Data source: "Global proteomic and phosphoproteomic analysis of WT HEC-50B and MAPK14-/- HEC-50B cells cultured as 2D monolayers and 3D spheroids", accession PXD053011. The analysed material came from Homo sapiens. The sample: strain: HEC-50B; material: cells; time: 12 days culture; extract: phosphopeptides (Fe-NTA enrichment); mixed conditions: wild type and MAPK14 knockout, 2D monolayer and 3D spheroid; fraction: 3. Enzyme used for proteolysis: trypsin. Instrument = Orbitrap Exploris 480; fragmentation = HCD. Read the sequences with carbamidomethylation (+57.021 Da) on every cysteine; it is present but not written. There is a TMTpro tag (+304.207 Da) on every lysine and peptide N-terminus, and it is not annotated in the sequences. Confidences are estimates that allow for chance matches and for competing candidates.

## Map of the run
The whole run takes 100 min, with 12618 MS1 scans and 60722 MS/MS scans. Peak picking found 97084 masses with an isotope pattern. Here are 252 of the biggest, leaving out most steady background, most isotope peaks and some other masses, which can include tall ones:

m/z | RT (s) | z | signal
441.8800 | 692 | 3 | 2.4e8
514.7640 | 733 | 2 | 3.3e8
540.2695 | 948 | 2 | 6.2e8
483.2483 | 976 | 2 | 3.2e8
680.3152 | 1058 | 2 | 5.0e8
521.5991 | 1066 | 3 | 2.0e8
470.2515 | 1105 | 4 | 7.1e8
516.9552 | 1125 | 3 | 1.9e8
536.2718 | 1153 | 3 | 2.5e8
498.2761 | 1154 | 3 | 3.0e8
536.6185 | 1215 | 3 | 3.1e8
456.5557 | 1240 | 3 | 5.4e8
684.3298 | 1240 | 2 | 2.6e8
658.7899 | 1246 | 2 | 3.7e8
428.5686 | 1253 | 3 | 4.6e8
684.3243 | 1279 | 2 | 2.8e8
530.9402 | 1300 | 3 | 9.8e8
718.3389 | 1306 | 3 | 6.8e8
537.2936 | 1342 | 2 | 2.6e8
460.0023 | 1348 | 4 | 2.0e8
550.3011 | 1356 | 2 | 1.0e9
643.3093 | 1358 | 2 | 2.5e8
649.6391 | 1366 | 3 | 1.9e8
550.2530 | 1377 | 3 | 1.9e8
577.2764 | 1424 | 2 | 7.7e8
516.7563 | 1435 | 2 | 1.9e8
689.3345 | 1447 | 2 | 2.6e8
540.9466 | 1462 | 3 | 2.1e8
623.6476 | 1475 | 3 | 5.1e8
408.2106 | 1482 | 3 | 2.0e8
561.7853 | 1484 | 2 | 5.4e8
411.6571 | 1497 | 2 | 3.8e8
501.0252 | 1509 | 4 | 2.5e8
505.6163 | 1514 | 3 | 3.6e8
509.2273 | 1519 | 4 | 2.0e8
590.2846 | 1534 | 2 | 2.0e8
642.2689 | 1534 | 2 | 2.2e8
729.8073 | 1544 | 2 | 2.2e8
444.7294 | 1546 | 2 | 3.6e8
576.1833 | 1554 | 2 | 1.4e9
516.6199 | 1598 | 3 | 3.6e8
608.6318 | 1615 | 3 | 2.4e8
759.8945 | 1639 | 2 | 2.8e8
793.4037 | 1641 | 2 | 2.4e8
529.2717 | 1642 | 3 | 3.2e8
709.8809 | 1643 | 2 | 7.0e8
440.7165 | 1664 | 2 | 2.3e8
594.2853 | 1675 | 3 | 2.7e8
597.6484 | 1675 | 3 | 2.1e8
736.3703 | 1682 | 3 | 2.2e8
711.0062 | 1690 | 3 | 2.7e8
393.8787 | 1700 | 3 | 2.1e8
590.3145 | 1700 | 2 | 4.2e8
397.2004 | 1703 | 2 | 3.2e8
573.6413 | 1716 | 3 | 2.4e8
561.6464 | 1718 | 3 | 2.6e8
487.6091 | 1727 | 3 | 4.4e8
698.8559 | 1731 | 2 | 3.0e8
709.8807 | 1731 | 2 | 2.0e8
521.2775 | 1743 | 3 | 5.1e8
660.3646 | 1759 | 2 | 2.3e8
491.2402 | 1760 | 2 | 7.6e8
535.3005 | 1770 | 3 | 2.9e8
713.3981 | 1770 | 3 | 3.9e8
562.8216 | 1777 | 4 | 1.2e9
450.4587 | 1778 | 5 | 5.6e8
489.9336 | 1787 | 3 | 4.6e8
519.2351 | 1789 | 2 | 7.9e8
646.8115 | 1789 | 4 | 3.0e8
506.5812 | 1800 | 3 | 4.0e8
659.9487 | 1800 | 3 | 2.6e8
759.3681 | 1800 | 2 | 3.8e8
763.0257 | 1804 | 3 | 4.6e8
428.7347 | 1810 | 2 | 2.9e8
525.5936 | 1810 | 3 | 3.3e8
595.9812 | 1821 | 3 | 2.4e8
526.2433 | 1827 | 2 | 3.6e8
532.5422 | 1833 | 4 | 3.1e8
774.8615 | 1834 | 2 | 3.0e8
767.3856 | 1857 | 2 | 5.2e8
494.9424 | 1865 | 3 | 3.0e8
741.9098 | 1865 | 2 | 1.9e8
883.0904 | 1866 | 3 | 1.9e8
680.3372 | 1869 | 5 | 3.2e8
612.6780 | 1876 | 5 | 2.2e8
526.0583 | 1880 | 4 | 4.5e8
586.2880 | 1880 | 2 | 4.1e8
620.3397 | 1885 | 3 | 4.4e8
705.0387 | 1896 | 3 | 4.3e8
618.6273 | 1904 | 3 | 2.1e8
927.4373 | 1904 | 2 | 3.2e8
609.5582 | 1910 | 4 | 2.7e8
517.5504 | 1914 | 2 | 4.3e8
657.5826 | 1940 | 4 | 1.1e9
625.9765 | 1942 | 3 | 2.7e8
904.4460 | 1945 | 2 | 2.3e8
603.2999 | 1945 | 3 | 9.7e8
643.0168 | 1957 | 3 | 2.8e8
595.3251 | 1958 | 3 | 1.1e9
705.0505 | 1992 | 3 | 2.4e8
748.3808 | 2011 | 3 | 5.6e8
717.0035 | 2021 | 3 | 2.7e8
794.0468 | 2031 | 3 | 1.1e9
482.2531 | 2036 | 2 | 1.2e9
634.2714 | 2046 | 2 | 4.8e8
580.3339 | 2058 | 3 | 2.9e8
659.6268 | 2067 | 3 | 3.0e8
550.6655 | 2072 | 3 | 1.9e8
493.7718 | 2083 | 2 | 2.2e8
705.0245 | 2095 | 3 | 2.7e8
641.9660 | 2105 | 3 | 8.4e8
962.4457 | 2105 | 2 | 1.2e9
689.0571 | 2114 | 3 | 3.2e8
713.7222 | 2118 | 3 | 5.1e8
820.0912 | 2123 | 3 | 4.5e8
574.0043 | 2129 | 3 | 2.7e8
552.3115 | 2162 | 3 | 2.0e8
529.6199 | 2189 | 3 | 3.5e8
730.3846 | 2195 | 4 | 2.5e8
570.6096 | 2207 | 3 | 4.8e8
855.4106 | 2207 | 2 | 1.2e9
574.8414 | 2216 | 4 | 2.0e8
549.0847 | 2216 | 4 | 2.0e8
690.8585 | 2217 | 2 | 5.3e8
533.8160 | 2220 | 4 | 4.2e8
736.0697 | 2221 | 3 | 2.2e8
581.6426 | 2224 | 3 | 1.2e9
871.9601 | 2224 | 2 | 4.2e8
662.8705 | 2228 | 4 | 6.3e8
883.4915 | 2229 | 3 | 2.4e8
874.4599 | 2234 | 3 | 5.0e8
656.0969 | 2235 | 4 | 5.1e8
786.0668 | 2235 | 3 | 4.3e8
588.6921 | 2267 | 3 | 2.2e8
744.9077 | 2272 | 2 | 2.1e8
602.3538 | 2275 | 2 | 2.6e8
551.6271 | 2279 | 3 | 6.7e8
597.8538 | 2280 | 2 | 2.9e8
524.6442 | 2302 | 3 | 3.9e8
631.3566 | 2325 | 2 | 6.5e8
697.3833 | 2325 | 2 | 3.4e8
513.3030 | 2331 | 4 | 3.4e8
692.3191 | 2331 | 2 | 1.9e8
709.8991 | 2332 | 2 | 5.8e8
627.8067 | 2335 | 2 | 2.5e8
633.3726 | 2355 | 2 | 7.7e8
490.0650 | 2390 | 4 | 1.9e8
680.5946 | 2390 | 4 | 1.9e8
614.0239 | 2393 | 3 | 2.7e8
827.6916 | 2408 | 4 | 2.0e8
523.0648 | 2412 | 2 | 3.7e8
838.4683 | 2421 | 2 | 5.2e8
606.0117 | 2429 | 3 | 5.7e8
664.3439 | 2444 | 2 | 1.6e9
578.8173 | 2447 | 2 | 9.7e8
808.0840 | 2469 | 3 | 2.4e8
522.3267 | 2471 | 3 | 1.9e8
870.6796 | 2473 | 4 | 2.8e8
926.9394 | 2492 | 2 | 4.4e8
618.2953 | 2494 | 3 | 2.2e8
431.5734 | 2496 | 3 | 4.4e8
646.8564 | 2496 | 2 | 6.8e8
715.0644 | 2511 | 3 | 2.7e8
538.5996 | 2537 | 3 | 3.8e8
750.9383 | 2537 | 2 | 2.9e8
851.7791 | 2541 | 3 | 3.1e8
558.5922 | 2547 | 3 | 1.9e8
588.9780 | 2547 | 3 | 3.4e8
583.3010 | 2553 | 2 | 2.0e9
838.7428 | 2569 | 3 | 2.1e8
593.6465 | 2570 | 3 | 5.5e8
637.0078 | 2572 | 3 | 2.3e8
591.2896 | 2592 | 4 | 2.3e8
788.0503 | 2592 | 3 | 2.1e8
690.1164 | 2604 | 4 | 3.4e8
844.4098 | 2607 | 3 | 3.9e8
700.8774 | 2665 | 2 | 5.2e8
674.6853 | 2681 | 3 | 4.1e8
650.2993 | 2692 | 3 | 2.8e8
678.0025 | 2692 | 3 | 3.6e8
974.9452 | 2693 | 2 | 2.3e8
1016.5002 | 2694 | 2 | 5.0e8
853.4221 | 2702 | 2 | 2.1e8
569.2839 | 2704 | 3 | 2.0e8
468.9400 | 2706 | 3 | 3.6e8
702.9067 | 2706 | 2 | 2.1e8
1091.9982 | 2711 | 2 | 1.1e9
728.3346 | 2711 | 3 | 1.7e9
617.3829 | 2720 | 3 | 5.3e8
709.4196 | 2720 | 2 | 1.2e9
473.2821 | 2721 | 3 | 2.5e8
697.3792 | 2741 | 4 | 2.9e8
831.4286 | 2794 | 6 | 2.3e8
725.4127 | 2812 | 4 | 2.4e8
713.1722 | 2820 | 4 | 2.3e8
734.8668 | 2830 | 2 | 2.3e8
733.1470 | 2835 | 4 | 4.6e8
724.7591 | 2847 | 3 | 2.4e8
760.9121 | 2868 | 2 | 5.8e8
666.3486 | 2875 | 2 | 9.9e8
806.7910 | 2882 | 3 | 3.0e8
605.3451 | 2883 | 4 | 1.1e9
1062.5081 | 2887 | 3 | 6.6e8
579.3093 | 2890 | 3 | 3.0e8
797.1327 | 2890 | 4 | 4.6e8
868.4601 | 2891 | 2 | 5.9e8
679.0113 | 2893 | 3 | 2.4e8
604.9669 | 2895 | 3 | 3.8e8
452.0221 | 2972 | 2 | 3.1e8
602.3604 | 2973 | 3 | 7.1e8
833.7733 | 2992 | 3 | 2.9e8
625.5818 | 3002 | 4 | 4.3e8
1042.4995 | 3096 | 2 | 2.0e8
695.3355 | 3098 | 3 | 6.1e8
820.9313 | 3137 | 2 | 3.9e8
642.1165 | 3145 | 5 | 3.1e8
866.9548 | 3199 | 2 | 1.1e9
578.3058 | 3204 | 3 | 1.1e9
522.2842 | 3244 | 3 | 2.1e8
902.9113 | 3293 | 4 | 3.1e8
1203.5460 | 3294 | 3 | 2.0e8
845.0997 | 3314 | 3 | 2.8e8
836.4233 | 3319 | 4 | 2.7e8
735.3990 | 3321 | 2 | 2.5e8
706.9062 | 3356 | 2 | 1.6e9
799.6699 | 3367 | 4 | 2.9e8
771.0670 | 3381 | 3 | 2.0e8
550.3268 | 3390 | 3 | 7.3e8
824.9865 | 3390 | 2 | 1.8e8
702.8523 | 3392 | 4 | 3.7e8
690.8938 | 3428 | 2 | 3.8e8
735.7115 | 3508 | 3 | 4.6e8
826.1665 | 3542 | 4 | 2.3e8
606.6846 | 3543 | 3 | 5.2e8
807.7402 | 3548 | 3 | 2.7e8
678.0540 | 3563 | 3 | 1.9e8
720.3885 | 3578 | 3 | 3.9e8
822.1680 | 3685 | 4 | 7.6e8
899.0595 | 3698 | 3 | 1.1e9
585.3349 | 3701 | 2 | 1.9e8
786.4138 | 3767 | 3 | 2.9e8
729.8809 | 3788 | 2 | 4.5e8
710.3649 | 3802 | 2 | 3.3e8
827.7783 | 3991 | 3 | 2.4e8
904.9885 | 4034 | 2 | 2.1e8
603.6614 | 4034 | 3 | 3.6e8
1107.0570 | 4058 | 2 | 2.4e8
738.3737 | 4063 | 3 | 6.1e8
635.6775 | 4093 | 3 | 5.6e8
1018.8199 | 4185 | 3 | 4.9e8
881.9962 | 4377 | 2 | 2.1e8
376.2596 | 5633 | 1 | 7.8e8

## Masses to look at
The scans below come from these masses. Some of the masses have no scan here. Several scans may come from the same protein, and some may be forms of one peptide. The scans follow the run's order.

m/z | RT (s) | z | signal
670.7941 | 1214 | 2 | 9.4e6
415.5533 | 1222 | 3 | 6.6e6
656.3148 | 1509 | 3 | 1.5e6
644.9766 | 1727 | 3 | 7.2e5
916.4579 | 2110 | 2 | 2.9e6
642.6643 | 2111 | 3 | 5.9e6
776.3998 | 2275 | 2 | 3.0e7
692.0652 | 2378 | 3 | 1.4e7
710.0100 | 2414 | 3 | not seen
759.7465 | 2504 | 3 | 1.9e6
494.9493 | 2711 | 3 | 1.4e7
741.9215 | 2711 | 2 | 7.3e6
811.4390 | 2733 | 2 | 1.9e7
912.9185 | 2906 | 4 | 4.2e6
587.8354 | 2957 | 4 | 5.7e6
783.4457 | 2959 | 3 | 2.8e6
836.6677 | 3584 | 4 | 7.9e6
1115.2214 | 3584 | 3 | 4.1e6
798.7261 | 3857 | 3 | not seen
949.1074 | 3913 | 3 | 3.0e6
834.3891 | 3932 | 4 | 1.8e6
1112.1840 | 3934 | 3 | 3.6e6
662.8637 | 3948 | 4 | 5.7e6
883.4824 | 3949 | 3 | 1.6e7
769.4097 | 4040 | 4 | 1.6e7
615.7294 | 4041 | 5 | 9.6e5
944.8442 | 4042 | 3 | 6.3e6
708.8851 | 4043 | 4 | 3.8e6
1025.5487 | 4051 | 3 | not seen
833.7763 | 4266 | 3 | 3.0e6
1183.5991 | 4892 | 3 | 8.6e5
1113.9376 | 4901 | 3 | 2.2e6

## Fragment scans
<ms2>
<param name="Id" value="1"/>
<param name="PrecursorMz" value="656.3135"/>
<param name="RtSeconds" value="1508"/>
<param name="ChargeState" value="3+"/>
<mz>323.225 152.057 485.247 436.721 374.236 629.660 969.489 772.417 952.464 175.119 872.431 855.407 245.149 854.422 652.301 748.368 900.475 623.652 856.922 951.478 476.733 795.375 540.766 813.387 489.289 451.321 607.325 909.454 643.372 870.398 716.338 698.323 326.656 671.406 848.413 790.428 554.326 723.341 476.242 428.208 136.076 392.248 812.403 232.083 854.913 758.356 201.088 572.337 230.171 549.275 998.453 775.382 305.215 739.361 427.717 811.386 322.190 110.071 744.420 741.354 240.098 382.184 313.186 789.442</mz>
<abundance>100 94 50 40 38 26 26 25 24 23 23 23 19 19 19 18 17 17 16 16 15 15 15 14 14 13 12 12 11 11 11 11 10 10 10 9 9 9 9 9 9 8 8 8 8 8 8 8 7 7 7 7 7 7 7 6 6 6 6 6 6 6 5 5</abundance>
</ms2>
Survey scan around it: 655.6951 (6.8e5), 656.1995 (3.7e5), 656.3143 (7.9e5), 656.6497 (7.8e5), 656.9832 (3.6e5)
Interpreted peaks:
  175.119 y1 +R
  489.289 y4 +SAR
  245.149 y4^2+
  775.382 y8
  872.431 y9 +P
  436.721 y9^2+
  969.489 y10 +P
  485.247 y10^2+
  549.275 y11^2+ +Q
  748.368 y15^2+
  741.354 b4
  870.398 b5 +E
  998.453 b6 +Q
  758.356 y8-17
  854.422 y9-18
  855.407 y9-17
  427.717 y9-18^2+
  428.208 y9-17^2+
  951.478 y10-18
  952.464 y10-17
  476.242 y10-18^2+
  476.733 y10-17^2+
  540.766 y11-17^2+
  739.361 y15-18^2+
  572.337 b3-98
  652.301 b3-18
  643.372 b4-98
  723.341 b4-18
  772.417 b5-98
  900.475 b6-98
  623.652 p-98^3+
  201.088 internal-AE
  305.215 intact tag
Peptide call: S[+79.9663]PTAEQPPGGGDSARR - 0.98
From: NGFI-A-binding protein 2 (NAB2, Q15742)

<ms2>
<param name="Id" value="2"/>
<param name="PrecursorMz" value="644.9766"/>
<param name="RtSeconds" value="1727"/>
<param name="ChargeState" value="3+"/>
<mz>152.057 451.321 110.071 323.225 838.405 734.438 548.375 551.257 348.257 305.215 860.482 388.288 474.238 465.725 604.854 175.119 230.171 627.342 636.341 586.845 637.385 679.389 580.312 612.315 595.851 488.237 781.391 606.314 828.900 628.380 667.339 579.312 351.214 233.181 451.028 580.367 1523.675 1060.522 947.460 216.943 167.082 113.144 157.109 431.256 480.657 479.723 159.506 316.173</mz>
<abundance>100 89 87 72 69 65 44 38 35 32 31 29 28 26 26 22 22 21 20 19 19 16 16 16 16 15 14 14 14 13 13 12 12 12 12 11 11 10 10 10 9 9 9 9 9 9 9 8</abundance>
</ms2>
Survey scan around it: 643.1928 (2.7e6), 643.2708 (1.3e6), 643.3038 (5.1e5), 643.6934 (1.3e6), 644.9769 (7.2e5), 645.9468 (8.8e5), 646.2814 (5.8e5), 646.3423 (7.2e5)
Interpreted peaks:
  451.321 y1 +K
  580.367 y2 +E
  637.385 y3 +G
  734.438 y4 +P
  479.723 y6^2+ +GS[+79.9663]
  580.312 b3 +GSM
  667.339 b4 +S
  781.391 b5 +N
  838.405 b6 +G
  488.237 b7^2+ +H
  860.482 y6-98
  431.256 b2-18
  551.257 b9-98^2+
  612.315 p-98^3+
  110.071 immonium H
  305.215 intact tag
Peptide call: GSMSNGHGS[+79.9663]PGEK - 0.99
From: NGFI-A-binding protein 2 (NAB2, Q15742)

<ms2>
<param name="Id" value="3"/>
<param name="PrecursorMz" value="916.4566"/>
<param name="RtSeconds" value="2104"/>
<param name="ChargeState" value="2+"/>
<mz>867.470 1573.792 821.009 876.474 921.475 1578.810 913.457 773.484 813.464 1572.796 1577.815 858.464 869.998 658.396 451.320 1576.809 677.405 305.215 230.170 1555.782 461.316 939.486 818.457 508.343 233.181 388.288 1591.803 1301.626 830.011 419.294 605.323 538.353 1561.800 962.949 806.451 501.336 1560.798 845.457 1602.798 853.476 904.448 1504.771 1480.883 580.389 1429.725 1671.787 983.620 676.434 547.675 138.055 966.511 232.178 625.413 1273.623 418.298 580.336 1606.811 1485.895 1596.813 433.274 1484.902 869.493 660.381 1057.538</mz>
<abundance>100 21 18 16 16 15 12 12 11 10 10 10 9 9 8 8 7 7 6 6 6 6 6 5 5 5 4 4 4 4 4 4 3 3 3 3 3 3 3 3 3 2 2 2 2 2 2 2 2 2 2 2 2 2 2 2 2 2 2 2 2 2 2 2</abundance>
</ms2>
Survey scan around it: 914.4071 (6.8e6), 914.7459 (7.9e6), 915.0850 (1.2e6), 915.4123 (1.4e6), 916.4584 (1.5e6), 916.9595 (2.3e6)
Interpreted peaks:
  451.320 y1 +K
  538.353 y2 +S
  813.464 y5 +SST
  1057.538 y7 +ED
  461.316 b1 +R
  1273.623 y9-98
  677.405 b3-98
  806.451 b4-98
  921.475 b5-98
  580.389 a2
  867.470 p-98^2+
  305.215 intact tag
Peptide call: RFS[+79.9663]EDSSTSK - 0.98
From: Protein NPAT (NPAT, Q14207)

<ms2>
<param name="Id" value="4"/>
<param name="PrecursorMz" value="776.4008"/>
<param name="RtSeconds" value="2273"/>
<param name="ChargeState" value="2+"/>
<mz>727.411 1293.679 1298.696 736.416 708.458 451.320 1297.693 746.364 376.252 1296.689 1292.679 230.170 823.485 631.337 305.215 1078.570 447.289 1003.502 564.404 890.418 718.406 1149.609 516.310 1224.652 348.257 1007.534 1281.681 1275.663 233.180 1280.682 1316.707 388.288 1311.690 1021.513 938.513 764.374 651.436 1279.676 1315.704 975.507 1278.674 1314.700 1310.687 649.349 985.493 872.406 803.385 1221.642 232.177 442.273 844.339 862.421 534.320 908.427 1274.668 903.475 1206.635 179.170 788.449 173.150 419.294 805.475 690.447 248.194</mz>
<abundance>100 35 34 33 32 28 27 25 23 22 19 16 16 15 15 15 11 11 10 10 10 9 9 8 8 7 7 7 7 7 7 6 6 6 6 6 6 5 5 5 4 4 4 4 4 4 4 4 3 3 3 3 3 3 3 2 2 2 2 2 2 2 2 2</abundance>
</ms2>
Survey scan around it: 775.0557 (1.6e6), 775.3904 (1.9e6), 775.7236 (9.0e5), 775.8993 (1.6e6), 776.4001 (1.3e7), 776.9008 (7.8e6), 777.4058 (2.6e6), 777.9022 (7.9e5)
Interpreted peaks:
  451.320 y1 +K
  564.404 y2 +L
  651.436 y3 +S
  708.458 y4 +G
  823.485 y5 +D
  938.513 y6 +D
  376.252 b1 +A
  447.289 b2 +A
  844.339 b5 +S[+79.9663]DD
  690.447 y4-18
  805.475 y5-18
  1007.534 y7-98
  1078.570 y8-98
  516.310 b3-98
  631.337 b4-98
  746.364 b5-98
  803.385 b6-98
  890.418 b7-98
  1003.502 b8-98
  348.257 a1
  419.294 a2
  727.411 p-98^2+
  305.215 intact tag
Peptide call: AAS[+79.9663]DDGSLK - 0.99
From: Unconventional myosin-XVIIIa (MYO18A, Q92614)

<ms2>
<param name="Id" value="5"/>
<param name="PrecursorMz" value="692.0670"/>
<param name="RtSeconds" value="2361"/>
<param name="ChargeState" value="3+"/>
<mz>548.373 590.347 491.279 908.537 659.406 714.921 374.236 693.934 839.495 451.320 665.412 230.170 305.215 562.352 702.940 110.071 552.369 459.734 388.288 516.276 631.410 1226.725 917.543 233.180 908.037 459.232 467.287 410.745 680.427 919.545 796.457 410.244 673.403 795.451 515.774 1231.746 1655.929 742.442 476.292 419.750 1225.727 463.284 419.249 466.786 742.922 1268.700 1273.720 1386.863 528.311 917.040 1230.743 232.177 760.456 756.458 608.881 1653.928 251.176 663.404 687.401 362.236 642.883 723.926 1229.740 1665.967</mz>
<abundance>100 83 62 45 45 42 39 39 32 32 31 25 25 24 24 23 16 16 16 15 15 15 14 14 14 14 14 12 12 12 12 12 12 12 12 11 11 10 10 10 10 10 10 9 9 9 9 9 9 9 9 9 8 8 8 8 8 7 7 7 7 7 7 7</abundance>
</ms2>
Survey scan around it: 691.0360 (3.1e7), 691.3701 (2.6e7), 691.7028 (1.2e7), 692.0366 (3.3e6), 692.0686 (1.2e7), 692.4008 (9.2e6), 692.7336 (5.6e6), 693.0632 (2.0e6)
Interpreted peaks:
  451.320 y1 +K
  548.373 y2 +P
  742.922 y7^2+
  362.236 b1 +G
  491.279 b2 +E
  590.347 b3 +V
  687.401 b4 +P
  608.881 b6^2+ +PK
  673.403 b7^2+ +E
  631.410 y3-98
  760.456 y4-98
  1386.863 y7-98
  693.934 y7-98^2+
  714.921 b8-98^2+
  463.284 a2
  562.352 a3
  659.406 p-98^3+
  756.458 internal-PPKE
  305.215 intact tag
Peptide call: GEVPPKET[+79.9663]PK - 0.99
From: MARCKS-related protein (MARCKSL1, P49006)

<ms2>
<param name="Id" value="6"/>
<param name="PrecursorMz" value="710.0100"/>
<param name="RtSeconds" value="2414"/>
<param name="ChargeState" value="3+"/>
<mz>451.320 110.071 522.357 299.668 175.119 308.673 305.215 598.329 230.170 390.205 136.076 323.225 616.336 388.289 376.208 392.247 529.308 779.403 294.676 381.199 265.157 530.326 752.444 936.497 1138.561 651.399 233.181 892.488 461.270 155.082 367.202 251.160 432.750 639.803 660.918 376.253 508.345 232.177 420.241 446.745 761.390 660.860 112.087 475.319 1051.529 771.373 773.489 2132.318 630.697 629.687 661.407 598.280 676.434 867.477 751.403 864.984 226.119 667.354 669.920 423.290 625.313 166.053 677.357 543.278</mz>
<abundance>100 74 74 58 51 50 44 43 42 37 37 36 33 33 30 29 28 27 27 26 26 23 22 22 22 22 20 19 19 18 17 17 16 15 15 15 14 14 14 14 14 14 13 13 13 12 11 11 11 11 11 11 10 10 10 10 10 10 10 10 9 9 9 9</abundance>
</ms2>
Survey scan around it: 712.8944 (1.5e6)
Interpreted peaks:
  451.320 y1 +K
  522.357 y2 +A
  651.399 y3 +E
  752.444 y4 +T
  867.477 y5 +D
  392.247 b1 +S
  529.308 b2 +H
  265.157 b2^2+
  616.336 b3 +S
  308.673 b3^2+
  779.403 b4 +Y
  390.205 b4^2+
  892.488 b5 +L
  446.745 b5^2+
  936.497 y6-98
  1051.529 y7-98
  1138.561 y8-98
  598.329 b3-18
  299.668 b3-18^2+
  761.390 b4-18
  381.199 b4-18^2+
  639.803 b9-98^2+
  751.403 a4
  677.357 p-98^3+
  110.071 immonium H
  136.076 immonium Y
  305.215 intact tag
Peptide call: SHSYLSDS[+79.9663]DTEAK - 0.95
From: Unconventional myosin-XVIIIa (MYO18A, Q92614)

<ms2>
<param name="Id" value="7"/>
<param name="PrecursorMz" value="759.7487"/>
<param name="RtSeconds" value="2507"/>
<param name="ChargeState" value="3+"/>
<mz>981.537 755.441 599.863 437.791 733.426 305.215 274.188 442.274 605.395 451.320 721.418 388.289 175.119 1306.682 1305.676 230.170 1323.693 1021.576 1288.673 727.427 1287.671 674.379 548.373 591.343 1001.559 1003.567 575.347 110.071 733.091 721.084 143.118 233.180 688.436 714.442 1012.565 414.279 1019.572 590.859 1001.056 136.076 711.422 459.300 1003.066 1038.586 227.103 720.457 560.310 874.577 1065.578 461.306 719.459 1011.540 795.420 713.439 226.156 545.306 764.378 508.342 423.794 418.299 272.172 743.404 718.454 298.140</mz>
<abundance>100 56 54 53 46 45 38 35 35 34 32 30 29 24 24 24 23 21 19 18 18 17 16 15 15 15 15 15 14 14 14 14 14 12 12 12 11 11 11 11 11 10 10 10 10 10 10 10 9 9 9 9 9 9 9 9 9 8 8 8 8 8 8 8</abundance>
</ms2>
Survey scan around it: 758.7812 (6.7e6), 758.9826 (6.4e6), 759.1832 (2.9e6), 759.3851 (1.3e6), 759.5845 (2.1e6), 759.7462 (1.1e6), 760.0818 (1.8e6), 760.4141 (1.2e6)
Interpreted peaks:
  175.119 y1 +R
  274.188 y2 +V
  545.306 y5 +AAE
  755.441 y7 +PI
  981.537 y9 +PE
  442.274 b1 +H
  874.577 b2 +K
  437.791 b2^2+
  1305.676 y13-98
  599.863 b6-98^2+
  1003.066 b14-98^2+
  414.279 a1
  110.071 immonium H
  305.215 intact tag
  1003.567 b14-98^2+ isotope
  1306.682 y13-98 isotope
Peptide call: HKPGST[+79.9663]PEPIAAEVR - 0.85 / HKPGS[+79.9663]TPEPIAAEVR - 0.10
The peaks do not settle the modification site.
From: Kinetochore-associated protein 1 (KNTC1, P50748)

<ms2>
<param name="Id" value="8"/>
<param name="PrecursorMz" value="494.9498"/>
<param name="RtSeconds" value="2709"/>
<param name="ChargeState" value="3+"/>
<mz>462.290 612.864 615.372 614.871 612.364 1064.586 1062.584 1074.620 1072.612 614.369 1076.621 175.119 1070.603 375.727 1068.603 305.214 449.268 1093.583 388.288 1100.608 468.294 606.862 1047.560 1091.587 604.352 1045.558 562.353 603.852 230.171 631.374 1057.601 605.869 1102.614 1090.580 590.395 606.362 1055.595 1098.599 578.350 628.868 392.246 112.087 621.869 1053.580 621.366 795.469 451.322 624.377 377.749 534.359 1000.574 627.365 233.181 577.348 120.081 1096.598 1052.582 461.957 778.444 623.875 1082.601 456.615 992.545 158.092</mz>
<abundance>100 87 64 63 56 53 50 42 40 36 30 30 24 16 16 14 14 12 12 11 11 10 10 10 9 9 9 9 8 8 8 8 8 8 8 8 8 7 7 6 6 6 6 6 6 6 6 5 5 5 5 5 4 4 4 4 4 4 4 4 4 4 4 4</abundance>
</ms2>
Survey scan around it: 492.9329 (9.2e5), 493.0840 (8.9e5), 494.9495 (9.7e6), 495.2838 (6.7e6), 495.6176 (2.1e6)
Interpreted peaks:
  175.119 y1 +R
  377.749 y3^2+ +FK
  1091.587 y6 +GLS[+79.9663]
  392.246 b1 +S
  449.268 b2 +G
  562.353 b3 +L
  158.092 y1-17
  590.395 y2-17
  631.374 b4-98
  778.444 b5-98
  534.359 a3
  462.290 p-98^3+
  112.087 immonium R-17
  120.081 immonium F
  305.214 intact tag
Peptide call: SGLS[+79.9663]FKR - 0.85
From: MARCKS-related protein (MARCKSL1, P49006)

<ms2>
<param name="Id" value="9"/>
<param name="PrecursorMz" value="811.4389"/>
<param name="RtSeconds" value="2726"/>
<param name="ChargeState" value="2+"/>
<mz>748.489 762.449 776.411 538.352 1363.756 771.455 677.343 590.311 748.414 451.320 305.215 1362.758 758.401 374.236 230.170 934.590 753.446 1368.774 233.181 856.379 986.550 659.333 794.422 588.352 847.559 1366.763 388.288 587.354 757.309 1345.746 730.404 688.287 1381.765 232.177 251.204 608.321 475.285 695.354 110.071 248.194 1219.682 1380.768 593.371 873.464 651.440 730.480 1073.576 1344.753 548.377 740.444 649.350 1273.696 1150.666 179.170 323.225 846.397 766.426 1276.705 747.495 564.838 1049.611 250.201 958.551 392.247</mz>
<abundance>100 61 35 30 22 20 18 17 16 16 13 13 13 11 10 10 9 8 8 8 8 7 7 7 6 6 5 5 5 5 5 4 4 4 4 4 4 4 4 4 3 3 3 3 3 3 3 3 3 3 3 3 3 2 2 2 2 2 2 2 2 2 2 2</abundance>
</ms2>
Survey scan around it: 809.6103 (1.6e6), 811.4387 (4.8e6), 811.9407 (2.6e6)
Interpreted peaks:
  451.320 y1 +K
  538.352 y2 +S
  651.440 y3 +I
  748.489 y4 +P
  847.559 y5 +V
  934.590 y6 +S
  1049.611 y7 +D
  1150.666 y8 +T
  688.287 b3 +S[+79.9663]TD
  730.480 y4-18
  475.285 b2-98
  590.311 b3-98
  677.343 b4-98
  757.309 b4-18
  776.411 b5-98
  856.379 b5-18
  873.464 b6-98
  986.550 b7-98
  1073.576 b8-98
  762.449 p-98^2+
  305.215 intact tag
Peptide call: S[+79.9663]TDSVPISK - 0.75 / ST[+79.9663]DSVPISK - 0.25
The peaks do not settle the modification site.
From: Transforming acidic coiled-coil-containing protein 2 (TACC2, O95359)

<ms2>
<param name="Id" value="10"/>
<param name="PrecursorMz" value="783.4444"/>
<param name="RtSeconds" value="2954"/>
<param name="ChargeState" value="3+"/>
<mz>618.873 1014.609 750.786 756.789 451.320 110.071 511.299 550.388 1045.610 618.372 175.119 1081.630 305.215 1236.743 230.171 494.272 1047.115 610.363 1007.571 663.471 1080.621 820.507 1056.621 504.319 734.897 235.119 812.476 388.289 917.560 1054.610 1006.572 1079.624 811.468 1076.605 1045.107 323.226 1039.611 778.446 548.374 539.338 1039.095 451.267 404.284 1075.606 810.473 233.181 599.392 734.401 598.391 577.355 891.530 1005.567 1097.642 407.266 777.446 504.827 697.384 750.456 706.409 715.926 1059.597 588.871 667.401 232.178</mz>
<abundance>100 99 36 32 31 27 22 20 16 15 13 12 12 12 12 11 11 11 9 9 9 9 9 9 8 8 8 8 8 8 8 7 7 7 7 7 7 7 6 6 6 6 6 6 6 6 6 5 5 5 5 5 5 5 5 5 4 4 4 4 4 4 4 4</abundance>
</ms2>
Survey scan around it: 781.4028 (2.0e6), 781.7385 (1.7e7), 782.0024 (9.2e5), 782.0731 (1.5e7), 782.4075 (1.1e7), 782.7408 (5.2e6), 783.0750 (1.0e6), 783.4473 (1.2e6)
Interpreted peaks:
  175.119 y1 +R
  511.299 y5
  610.363 y6 +V
  820.507 y8 +PL
  917.560 y9 +P
  1014.609 y10 +P
  577.355 b4^2+
  494.272 y5-17
  1097.642 y11-98
  504.319 b3-17^2+
  1236.743 b5-98
  618.873 b5-98^2+
  667.401 b6-98^2+
  715.926 b7-98^2+
  1007.571 b12-18^2+
  750.786 p-98^3+
  777.446 p-18^3+
  407.266 internal-PPLV
  305.215 intact tag
Peptide call: MRKET[+79.9663]PPPLVPPAAR - 0.99
From: Methylosome protein WDR77 (WDR77, Q9BQA1)

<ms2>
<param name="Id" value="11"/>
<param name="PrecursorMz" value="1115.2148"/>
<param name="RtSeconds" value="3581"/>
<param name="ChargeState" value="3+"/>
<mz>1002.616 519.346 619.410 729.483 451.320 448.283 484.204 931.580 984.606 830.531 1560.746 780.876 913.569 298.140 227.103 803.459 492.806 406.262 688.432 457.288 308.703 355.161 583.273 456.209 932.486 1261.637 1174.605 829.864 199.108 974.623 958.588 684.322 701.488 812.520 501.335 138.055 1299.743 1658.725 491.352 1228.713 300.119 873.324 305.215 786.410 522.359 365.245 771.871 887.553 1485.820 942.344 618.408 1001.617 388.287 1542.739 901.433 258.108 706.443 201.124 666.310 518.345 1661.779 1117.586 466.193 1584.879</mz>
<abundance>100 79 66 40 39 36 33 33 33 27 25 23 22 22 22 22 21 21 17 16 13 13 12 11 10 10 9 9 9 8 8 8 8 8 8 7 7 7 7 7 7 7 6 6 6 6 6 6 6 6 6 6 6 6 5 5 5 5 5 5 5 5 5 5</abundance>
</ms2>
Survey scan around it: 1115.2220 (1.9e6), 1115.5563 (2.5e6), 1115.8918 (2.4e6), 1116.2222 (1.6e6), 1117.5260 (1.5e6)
Interpreted peaks:
  451.320 y1 +K
  522.359 y2 +A
  619.410 y3 +P
  786.410 y4 +S[+79.9663]
  901.433 y5 +D
  1658.725 y13
  829.864 y13^2+
  406.262 b1 +T
  519.346 b2 +L
  729.483 b4 +PL
  830.531 b5 +T
  931.580 b6 +T
  1002.616 b7 +A
  1228.713 b9 +PE
  1299.743 b10 +A
  1485.820 b12 +GE
  1584.879 b13 +V
  688.432 y4-98
  803.459 y5-98
  1117.586 y8-98
  1174.605 y9-98
  1261.637 y10-98
  1560.746 y13-98
  780.876 y13-98^2+
  501.335 b2-18
  812.520 b5-18
  913.569 b6-18
  984.606 b7-18
  491.352 a2
  701.488 a4
  974.623 a7
  199.108 internal-TP
  201.124 internal-VT
  227.103 internal-PE
  258.108 internal-QE
  298.140 internal-APE
  300.119 internal-PSD
  355.161 internal-PEAG
  484.204 internal-PEAGE
  583.273 internal-PEAGEV
  305.215 intact tag
Peptide call: TLPLTTAPEAGEVTPSDSGGQEDS[+79.9663]PAK - 0.90
From: Transforming acidic coiled-coil-containing protein 2 (TACC2, O95359)

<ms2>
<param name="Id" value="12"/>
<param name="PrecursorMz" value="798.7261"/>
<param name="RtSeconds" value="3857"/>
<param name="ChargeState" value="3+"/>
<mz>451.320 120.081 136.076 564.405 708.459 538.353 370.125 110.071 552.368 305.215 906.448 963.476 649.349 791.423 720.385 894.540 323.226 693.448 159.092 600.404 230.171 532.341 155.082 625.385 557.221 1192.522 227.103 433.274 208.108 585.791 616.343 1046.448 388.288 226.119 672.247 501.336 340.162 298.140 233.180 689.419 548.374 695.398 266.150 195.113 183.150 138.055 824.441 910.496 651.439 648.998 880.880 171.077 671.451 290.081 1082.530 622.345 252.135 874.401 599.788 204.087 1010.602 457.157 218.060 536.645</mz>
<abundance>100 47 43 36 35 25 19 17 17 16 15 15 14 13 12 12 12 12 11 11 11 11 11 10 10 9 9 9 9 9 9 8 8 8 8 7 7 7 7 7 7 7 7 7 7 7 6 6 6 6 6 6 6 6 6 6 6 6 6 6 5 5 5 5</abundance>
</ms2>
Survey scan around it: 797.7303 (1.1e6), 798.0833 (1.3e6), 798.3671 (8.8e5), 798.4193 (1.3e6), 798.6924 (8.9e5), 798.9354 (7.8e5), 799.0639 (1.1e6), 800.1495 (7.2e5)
Interpreted peaks:
  451.320 y1 +K
  538.353 y2 +S
  651.439 y3 +L
  708.459 y4 +G
  894.540 y5 +W
  433.274 b2 +GA
  649.349 b4 +SE
  720.385 b5 +A
  791.423 b6 +A
  906.448 b7 +D
  963.476 b8 +G
  1192.522 b10-98
  159.092 immonium W
  305.215 intact tag
Peptide call: GASEAADGCS[+79.9663]PLWGLSK - 0.99
From: Transforming acidic coiled-coil-containing protein 2 (TACC2, O95359)

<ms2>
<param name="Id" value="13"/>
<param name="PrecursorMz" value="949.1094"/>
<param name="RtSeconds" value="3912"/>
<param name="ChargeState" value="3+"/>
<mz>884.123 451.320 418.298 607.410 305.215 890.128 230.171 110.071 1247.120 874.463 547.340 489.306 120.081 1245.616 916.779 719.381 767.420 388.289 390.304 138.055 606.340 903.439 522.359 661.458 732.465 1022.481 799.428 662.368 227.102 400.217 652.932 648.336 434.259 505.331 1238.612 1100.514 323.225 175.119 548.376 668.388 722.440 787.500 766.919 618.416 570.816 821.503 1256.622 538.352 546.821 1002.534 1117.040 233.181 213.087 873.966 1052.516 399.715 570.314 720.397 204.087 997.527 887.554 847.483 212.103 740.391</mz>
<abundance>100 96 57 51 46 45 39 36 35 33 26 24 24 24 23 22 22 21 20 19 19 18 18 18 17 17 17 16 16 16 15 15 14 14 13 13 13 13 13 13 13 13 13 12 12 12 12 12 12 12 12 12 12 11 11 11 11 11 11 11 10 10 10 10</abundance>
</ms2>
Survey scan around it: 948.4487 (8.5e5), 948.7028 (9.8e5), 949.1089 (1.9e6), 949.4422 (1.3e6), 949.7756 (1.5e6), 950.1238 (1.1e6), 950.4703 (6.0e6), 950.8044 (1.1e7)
Interpreted peaks:
  451.320 y1 +K
  607.410 y3 +GV
  722.440 y4 +D
  821.503 y5 +V
  489.306 y6^2+ +R
  546.821 y7^2+ +D
  418.298 b1 +L
  547.340 b2 +E
  766.919 y11-98^2+
  873.966 y13-98^2+
  903.439 b6-98
  390.304 a1
  305.215 intact tag
  767.420 y11-98^2+ isotope
Peptide call: LEGDS[+79.9663]DVDS[+79.9663]ELEDRVDGVK - 0.99
From: Unconventional myosin-XVIIIa (MYO18A, Q92614)

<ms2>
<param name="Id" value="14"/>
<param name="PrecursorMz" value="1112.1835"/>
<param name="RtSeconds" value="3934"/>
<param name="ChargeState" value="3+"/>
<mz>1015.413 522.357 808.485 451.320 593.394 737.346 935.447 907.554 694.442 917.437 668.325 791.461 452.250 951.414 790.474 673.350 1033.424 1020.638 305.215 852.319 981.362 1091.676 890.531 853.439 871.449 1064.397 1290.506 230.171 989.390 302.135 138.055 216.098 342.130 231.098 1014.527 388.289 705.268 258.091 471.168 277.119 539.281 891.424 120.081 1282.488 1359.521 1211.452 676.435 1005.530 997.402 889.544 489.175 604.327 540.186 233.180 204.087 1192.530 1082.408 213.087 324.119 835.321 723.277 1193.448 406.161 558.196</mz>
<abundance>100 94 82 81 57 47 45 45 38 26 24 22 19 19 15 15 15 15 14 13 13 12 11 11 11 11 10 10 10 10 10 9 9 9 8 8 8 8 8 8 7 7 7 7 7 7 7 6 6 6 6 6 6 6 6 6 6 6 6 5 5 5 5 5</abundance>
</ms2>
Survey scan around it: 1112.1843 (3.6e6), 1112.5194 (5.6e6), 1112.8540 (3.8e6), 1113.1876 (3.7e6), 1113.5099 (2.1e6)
Interpreted peaks:
  451.320 y1 +K
  522.357 y2 +A
  593.394 y3 +A
  694.442 y4 +T
  808.485 y5 +N
  907.554 y6 +V
  1020.638 y7 +L
  1091.676 y8 +A
  452.250 b1 +M[+15.9949]
  539.281 b2 +S
  668.325 b3 +E
  835.321 b4 +S[+79.9663]
  1033.424 b6 +PT
  1290.506 b8 +PC
  676.435 y4-18
  790.474 y5-18
  791.461 y5-17
  889.544 y6-18
  890.531 y6-17
  604.327 b3-64
  737.346 b4-98
  935.447 b6-98
  1015.413 b6-18
  1192.530 b8-98
  1359.521 b9-18
  213.087 internal-ET-18
  216.098 internal-NT
  231.098 internal-ET
  258.091 internal-PC
  277.119 internal-FE
  302.135 internal-TEA
  406.161 internal-FEE
  489.175 internal-PCSGS
  120.081 immonium F
  305.215 intact tag
Peptide call: M[+15.9949]SES[+79.9663]PTPCSGSSFEETEALVNTAAK - 0.99
From: Transforming acidic coiled-coil-containing protein 2 (TACC2, O95359)

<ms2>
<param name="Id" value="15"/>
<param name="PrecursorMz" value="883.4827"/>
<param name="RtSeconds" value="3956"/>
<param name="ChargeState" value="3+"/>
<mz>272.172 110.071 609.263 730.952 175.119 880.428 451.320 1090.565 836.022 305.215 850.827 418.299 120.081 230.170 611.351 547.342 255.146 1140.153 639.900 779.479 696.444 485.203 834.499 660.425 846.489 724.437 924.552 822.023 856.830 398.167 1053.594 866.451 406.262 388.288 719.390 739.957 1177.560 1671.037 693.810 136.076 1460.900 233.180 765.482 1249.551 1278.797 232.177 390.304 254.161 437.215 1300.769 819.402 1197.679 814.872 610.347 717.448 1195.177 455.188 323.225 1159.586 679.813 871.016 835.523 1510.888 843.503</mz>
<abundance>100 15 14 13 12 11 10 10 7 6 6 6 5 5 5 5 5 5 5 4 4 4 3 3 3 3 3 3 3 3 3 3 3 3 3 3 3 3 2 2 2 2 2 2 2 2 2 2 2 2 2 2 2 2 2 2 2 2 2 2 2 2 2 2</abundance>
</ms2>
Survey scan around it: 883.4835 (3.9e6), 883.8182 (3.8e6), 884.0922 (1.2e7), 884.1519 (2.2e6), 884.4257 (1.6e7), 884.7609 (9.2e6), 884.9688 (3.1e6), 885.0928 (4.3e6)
Interpreted peaks:
  175.119 y1 +R
  272.172 y2 +P
  880.428 y10
  1090.565 y12 +PL
  418.299 b1 +L
  547.342 b2 +E
  660.425 b3 +L
  717.448 b4 +G
  846.489 b5 +E
  1278.797 b6 +K
  639.900 b6^2+
  696.444 b7^2+ +L
  254.161 y2-18
  255.146 y2-17
  1159.586 y13-98
  1460.900 b8-98
  730.952 b8-98^2+
  779.479 b9-98^2+
  1671.037 b10-98
  836.022 b10-98^2+
  1140.153 b18-98^2+
  390.304 a1
  850.827 p-98^3+
  398.167 internal-PGAGD
  437.215 internal-PGGPGA
  305.215 intact tag
Peptide call: LELGEKLS[+79.9663]PLPGGPGAGDPR - 0.99
From: NGFI-A-binding protein 2 (NAB2, Q15742)

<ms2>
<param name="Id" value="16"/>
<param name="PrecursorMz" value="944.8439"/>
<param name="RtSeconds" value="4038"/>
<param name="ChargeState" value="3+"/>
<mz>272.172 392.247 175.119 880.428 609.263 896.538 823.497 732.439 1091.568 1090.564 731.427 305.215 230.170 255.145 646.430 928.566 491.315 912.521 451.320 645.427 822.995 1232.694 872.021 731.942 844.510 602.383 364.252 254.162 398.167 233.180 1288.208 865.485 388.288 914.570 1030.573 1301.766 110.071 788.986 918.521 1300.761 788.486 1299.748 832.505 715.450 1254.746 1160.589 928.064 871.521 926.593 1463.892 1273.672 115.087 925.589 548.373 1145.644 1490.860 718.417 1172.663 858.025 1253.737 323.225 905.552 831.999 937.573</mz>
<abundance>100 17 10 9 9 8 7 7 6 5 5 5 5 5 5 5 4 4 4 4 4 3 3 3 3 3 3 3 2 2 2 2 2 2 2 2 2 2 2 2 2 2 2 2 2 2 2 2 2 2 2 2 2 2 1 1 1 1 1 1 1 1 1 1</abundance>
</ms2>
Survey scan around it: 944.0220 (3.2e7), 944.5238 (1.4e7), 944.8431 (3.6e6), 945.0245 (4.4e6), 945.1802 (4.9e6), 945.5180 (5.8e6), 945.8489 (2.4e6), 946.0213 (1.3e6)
Relative to scan 15, this peptide measures about 184.08 Da heavier. The peaks in common include that scan's y1, y2, y10 and y12. Moved by the same mass, divided by the ion's charge: scan 15's b1 to 602.383 (b3 here), b2 to 731.427 (b4 here), b3 to 844.510 (b5 here), b5 to 1030.573 (b7 here), b6^2+ to 731.942 (b8^2+ here).
Interpreted peaks:
  175.119 y1 +R
  272.172 y2 +P
  880.428 y10
  1090.564 y12 +PL
  392.247 b1 +S
  602.383 b3 +PL
  731.427 b4 +E
  844.510 b5 +L
  1030.573 b7 +GE
  731.942 b8^2+ +K
  788.486 b9^2+ +L
  254.162 y2-18
  255.145 y2-17
  822.995 b10-98^2+
  871.521 b11-98^2+
  928.064 b12-98^2+
  364.252 a1
  398.167 internal-PGAGD
  305.215 intact tag
  788.986 b9^2+ isotope
  872.021 b11-98^2+ isotope
  1091.568 y12 isotope
Peptide call: SPLELGEKLS[+79.9663]PLPGGPGAGDPR - 0.99
From: NGFI-A-binding protein 2 (NAB2, Q15742)

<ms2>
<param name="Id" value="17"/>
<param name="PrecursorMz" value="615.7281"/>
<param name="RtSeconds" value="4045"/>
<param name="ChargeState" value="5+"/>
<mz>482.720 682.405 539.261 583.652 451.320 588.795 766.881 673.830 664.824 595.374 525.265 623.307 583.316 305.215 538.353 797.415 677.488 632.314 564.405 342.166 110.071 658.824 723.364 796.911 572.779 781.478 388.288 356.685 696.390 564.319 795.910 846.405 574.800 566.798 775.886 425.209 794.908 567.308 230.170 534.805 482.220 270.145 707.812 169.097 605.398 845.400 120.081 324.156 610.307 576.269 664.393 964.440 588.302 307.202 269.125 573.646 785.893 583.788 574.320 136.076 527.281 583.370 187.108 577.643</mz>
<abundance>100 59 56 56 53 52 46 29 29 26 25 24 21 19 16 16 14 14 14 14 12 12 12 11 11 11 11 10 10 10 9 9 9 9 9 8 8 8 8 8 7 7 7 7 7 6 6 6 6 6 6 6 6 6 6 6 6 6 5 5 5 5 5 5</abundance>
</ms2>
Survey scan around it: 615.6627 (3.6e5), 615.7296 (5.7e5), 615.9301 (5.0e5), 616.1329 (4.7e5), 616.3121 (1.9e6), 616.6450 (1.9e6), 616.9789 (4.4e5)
Interpreted peaks:
  451.320 y1 +K
  538.353 y2 +S
  595.374 y3 +G
  682.405 y4 +S
  781.478 y5 +V
  425.209 b4^2+
  964.440 b5 +D
  482.720 b5^2+
  539.261 b6^2+ +I
  588.795 b7^2+ +V
  632.314 b8^2+ +S
  775.886 b11^2+ +TVS
  664.393 y4-18
  623.307 b8-18^2+
  673.830 b9-18^2+
  723.364 b10-18^2+
  766.881 b11-18^2+
  169.097 internal-VS-18
  187.108 internal-VS
  110.071 immonium H
  136.076 immonium Y
  305.215 intact tag
Peptide call: YEHDDIVSTVSVLSSGTQAVSGSK - 0.90
From: Methylosome protein WDR77 (WDR77, Q9BQA1)

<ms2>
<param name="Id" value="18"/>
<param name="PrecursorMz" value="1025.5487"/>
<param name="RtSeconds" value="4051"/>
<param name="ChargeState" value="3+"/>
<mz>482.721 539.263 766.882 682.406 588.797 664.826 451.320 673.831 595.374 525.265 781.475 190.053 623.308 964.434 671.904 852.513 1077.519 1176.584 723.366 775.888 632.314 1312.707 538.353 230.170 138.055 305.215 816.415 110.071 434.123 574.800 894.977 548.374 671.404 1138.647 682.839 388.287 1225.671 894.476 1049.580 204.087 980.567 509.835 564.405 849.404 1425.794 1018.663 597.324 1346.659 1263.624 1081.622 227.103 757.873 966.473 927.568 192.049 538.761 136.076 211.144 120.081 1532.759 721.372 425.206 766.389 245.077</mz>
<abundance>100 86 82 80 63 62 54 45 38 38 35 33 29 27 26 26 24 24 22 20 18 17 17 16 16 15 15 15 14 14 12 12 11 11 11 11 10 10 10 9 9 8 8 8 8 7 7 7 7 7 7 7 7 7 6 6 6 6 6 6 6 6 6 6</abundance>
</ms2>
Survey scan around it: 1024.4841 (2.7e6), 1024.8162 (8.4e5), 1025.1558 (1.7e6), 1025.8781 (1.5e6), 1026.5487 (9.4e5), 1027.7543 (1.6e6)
The same neutral mass as scan 17, at another charge and at about the same time. Shared peaks include that scan's b7^2+, b8^2+, b11^2+, y1, y2, y3, y4 and y5.
Interpreted peaks:
  451.320 y1 +K
  538.353 y2 +S
  595.374 y3 +G
  682.406 y4 +S
  781.475 y5 +V
  852.513 y6 +A
  980.567 y7 +Q
  1081.622 y8 +T
  1138.647 y9 +G
  1225.671 y10 +S
  1312.707 y11 +S
  1425.794 y12 +L
  597.324 b2 +YE
  849.404 b4 +HD
  425.206 b4^2+
  964.434 b5 +D
  482.721 b5^2+
  1077.519 b6 +I
  539.263 b6^2+
  1176.584 b7 +V
  588.797 b7^2+
  1263.624 b8 +S
  632.314 b8^2+
  682.839 b9^2+ +T
  775.888 b11^2+ +VS
  623.308 b8-18^2+
  1346.659 b9-18
  673.831 b9-18^2+
  723.366 b10-18^2+
  1532.759 b11-18
  766.882 b11-18^2+
  816.415 b12-18^2+
  110.071 immonium H
  136.076 immonium Y
  305.215 intact tag
Peptide call: YEHDDIVSTVSVLSSGTQAVSGSK - 0.99
From: Methylosome protein WDR77 (WDR77, Q9BQA1)

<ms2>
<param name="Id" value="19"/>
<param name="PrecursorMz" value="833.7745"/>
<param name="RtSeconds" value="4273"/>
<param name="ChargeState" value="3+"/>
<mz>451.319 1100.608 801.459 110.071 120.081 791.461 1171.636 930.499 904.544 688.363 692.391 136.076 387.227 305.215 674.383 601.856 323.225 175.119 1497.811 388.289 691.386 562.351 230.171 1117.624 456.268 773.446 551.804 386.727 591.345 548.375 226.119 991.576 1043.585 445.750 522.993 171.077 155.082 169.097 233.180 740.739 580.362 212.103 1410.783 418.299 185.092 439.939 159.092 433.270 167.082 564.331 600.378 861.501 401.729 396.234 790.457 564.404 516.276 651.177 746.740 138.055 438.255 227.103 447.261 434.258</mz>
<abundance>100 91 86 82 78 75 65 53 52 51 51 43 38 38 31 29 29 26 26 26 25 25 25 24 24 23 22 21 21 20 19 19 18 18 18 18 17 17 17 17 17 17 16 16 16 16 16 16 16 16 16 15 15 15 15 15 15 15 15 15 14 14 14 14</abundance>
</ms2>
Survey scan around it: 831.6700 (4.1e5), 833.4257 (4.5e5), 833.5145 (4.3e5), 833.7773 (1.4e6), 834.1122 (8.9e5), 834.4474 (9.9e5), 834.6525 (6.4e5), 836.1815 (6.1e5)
Interpreted peaks:
  175.119 y1 +R
  600.378 y5
  801.459 y8 +GGS
  930.499 y9 +E
  1043.585 y10 +L
  1100.608 y11 +G
  1171.636 y12 +A
  433.270 b2 +AG
  591.345 b4 +SA
  692.391 b5 +T
  791.461 b6 +V
  904.544 b7 +L
  991.576 b8 +S
  1410.783 y15-98
  1497.811 y16-98
  674.383 b5-18
  773.446 b6-18
  1117.624 b10-98
  305.215 intact tag
Peptide call: AGSATVLSGS[+79.9663]IAGLEGGSQLALR - 0.95
From: Unconventional myosin-XVIIIa (MYO18A, Q92614)

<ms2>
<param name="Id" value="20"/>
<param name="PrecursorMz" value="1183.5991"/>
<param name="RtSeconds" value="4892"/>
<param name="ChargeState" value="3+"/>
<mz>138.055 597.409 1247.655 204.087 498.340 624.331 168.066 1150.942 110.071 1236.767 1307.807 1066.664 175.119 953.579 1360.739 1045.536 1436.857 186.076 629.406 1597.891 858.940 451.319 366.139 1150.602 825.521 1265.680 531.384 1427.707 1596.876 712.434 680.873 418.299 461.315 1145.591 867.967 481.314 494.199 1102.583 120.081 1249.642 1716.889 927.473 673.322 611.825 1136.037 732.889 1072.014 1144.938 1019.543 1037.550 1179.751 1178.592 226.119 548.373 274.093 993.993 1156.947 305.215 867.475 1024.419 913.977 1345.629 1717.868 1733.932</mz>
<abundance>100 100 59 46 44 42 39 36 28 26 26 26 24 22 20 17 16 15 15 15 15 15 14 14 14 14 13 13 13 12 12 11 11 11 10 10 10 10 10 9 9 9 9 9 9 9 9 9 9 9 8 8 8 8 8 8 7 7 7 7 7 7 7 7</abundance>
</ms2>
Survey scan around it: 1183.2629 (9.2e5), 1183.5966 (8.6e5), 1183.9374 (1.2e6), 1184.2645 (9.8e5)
Interpreted peaks:
  175.119 y1 +R
  498.340 y4 +PLL
  597.409 y5 +V
  712.434 y6 +D
  825.521 y7 +L
  953.579 y8 +Q
  1066.664 y9 +L
  1179.751 y10 +L
  1236.767 y11 +G
  1307.807 y12 +A
  1436.857 y13 +E
  1596.876 y14 +C
  1733.932 y15 +H
  867.475 y15^2+
  1045.536 y19^2+
  461.315 b1 +R
  1345.629 b9
  673.322 b9^2+
  481.314 y4-17
  629.406 b3-98
  1019.543 b7-98
  1247.655 b9-98
  624.331 b9-98^2+
  1360.739 b10-98
  680.873 b10-98^2+
  1716.889 b14-98
  858.940 b14-98^2+
  927.473 b15-98^2+
  1072.014 b17-98^2+
  1136.037 b19-98^2+
  1150.602 p-98^3+
  494.199 internal-PSGDH
  110.071 immonium H
  305.215 intact tag
  1150.942 p-98^3+ isotope
  1597.891 y14 isotope
Peptide call: RVS[+79.9663]SSSELDLPSGDHCEAGLLQLDVPLLR picked at isotope +1 - 0.45 / RVSSS[+79.9663]SELDLPSGDHCEAGLLQLDVPLLR picked at isotope +1 - 0.20 / RVSS[+79.9663]SSELDLPSGDHCEAGLLQLDVPLLR picked at isotope +1 - 0.15 / RVSSSS[+79.9663]ELDLPSGDHCEAGLLQLDVPLLR picked at isotope +1 - 0.15
The peaks do not settle the modification site.
From: Unconventional myosin-XVIIIa (MYO18A, Q92614)

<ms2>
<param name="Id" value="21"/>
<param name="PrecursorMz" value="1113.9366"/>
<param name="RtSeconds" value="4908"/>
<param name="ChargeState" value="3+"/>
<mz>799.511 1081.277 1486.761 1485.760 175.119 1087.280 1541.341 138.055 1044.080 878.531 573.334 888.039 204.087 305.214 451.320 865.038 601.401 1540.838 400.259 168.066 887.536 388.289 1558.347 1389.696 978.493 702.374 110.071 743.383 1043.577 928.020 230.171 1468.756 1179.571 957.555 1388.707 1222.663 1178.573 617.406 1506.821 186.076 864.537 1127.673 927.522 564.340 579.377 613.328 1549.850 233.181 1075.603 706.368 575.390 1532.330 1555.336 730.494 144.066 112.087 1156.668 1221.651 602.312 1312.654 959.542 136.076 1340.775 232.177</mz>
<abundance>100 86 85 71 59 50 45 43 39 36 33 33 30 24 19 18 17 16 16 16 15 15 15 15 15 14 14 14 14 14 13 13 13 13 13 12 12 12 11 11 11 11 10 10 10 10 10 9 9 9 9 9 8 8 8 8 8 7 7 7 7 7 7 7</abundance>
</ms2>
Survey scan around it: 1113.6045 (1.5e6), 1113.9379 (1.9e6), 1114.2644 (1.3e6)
Interpreted peaks:
  175.119 y1 +R
  573.334 y5
  702.374 y6 +E
  978.493 y8 +FE
  1178.573 y10 +AE
  1388.707 y12 +PL
  1485.760 y13 +P
  743.383 y13^2+
  959.542 y14^2+ +K
  1043.577 y16^2+ +PA
  1221.651 y19^2+ +PCV
  617.406 b3 +VGR
  730.494 b4 +L
  927.522 b11^2+
  799.511 b5-98
  400.259 b5-98^2+
  878.531 b11-98^2+
  601.401 internal-PAK
  957.555 internal-PCVPAK
  112.087 immonium R-17
  305.214 intact tag
  928.020 b11^2+ isotope
  1044.080 y16^2+ isotope
  1179.571 y10 isotope
  1486.761 y13 isotope
Peptide call: VGRLS[+79.9663]PCVPAKPPLAEFEEGLLDR picked at isotope +1 - 0.99
From: NGFI-A-binding protein 2 (NAB2, Q15742)

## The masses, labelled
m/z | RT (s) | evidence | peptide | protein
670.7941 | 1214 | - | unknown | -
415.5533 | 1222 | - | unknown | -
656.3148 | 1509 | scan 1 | S[+79.9663]PTAEQPPGGGDSARR | NAB2
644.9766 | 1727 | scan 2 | GSMSNGHGS[+79.9663]PGEK | NAB2
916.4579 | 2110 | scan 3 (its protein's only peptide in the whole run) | RFS[+79.9663]EDSSTSK | NPAT (rests on one peptide)
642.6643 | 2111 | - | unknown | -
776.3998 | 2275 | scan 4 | AAS[+79.9663]DDGSLK | MYO18A
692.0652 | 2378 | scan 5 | GEVPPKET[+79.9663]PK | MARCKSL1
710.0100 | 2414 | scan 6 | SHSYLSDS[+79.9663]DTEAK | MYO18A
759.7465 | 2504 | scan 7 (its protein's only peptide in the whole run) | HKPGST[+79.9663]PEPIAAEVR (site uncertain) | KNTC1 (rests on one peptide)
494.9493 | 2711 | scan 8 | SGLS[+79.9663]FKR | MARCKSL1
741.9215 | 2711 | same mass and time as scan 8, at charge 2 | SGLS[+79.9663]FKR | MARCKSL1
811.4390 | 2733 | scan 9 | S[+79.9663]TDSVPISK (site uncertain) | TACC2
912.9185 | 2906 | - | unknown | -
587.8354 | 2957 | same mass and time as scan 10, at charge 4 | MRKET[+79.9663]PPPLVPPAAR | WDR77
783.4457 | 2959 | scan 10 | MRKET[+79.9663]PPPLVPPAAR | WDR77
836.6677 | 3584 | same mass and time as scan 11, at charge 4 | TLPLTTAPEAGEVTPSDSGGQEDS[+79.9663]PAK | TACC2
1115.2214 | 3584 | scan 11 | TLPLTTAPEAGEVTPSDSGGQEDS[+79.9663]PAK | TACC2
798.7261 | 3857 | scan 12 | GASEAADGCS[+79.9663]PLWGLSK | TACC2
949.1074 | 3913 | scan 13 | LEGDS[+79.9663]DVDS[+79.9663]ELEDRVDGVK | MYO18A
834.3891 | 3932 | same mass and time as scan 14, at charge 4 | M[+15.9949]SES[+79.9663]PTPCSGSSFEETEALVNTAAK | TACC2
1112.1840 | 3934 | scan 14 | M[+15.9949]SES[+79.9663]PTPCSGSSFEETEALVNTAAK | TACC2
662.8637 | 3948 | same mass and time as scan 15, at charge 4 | LELGEKLS[+79.9663]PLPGGPGAGDPR | NAB2
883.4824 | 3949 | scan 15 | LELGEKLS[+79.9663]PLPGGPGAGDPR | NAB2
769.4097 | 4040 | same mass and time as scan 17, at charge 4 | YEHDDIVSTVSVLSSGTQAVSGSK | WDR77
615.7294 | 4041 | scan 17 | YEHDDIVSTVSVLSSGTQAVSGSK | WDR77
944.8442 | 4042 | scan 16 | SPLELGEKLS[+79.9663]PLPGGPGAGDPR | NAB2
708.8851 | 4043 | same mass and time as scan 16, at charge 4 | SPLELGEKLS[+79.9663]PLPGGPGAGDPR | NAB2
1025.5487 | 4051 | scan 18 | YEHDDIVSTVSVLSSGTQAVSGSK | WDR77
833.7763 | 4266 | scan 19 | AGSATVLSGS[+79.9663]IAGLEGGSQLALR | MYO18A
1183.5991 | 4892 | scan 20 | RVS[+79.9663]SSSELDLPSGDHCEAGLLQLDVPLLR picked at isotope +1 (site uncertain) | MYO18A
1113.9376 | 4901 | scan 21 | VGRLS[+79.9663]PCVPAKPPLAEFEEGLLDR picked at isotope +1 | NAB2

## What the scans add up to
- Scans 1, 2, 15, 16 and 21: 5 peptides of NGFI-A-binding protein 2 (NAB2, Q15742). These scans cover residues 6-21, 139-151, 162-183 and 475-498 of its 525 residues.
- Scans 4, 6, 13, 19 and 20: 5 peptides of Unconventional myosin-XVIIIa (MYO18A, Q92614). These scans cover residues 978-1000, 1065-1093, 1966-1984, 1996-2004 and 2036-2048 of its 2054 residues.
- Scans 5 and 8: 2 peptides of MARCKS-related protein (MARCKSL1, P49006). These scans cover residues 78-87 and 101-107 of its 195 residues.
- Scans 9, 11, 12 and 14: 4 peptides of Transforming acidic coiled-coil-containing protein 2 (TACC2, O95359). These scans cover residues 1016-1032, 2072-2080, 2233-2259 and 2566-2590 of its 2948 residues.
- Scans 10, 17 and 18: 2 peptides of Methylosome protein WDR77 (WDR77, Q9BQA1). These scans cover residues 1-15 and 122-145 of its 342 residues.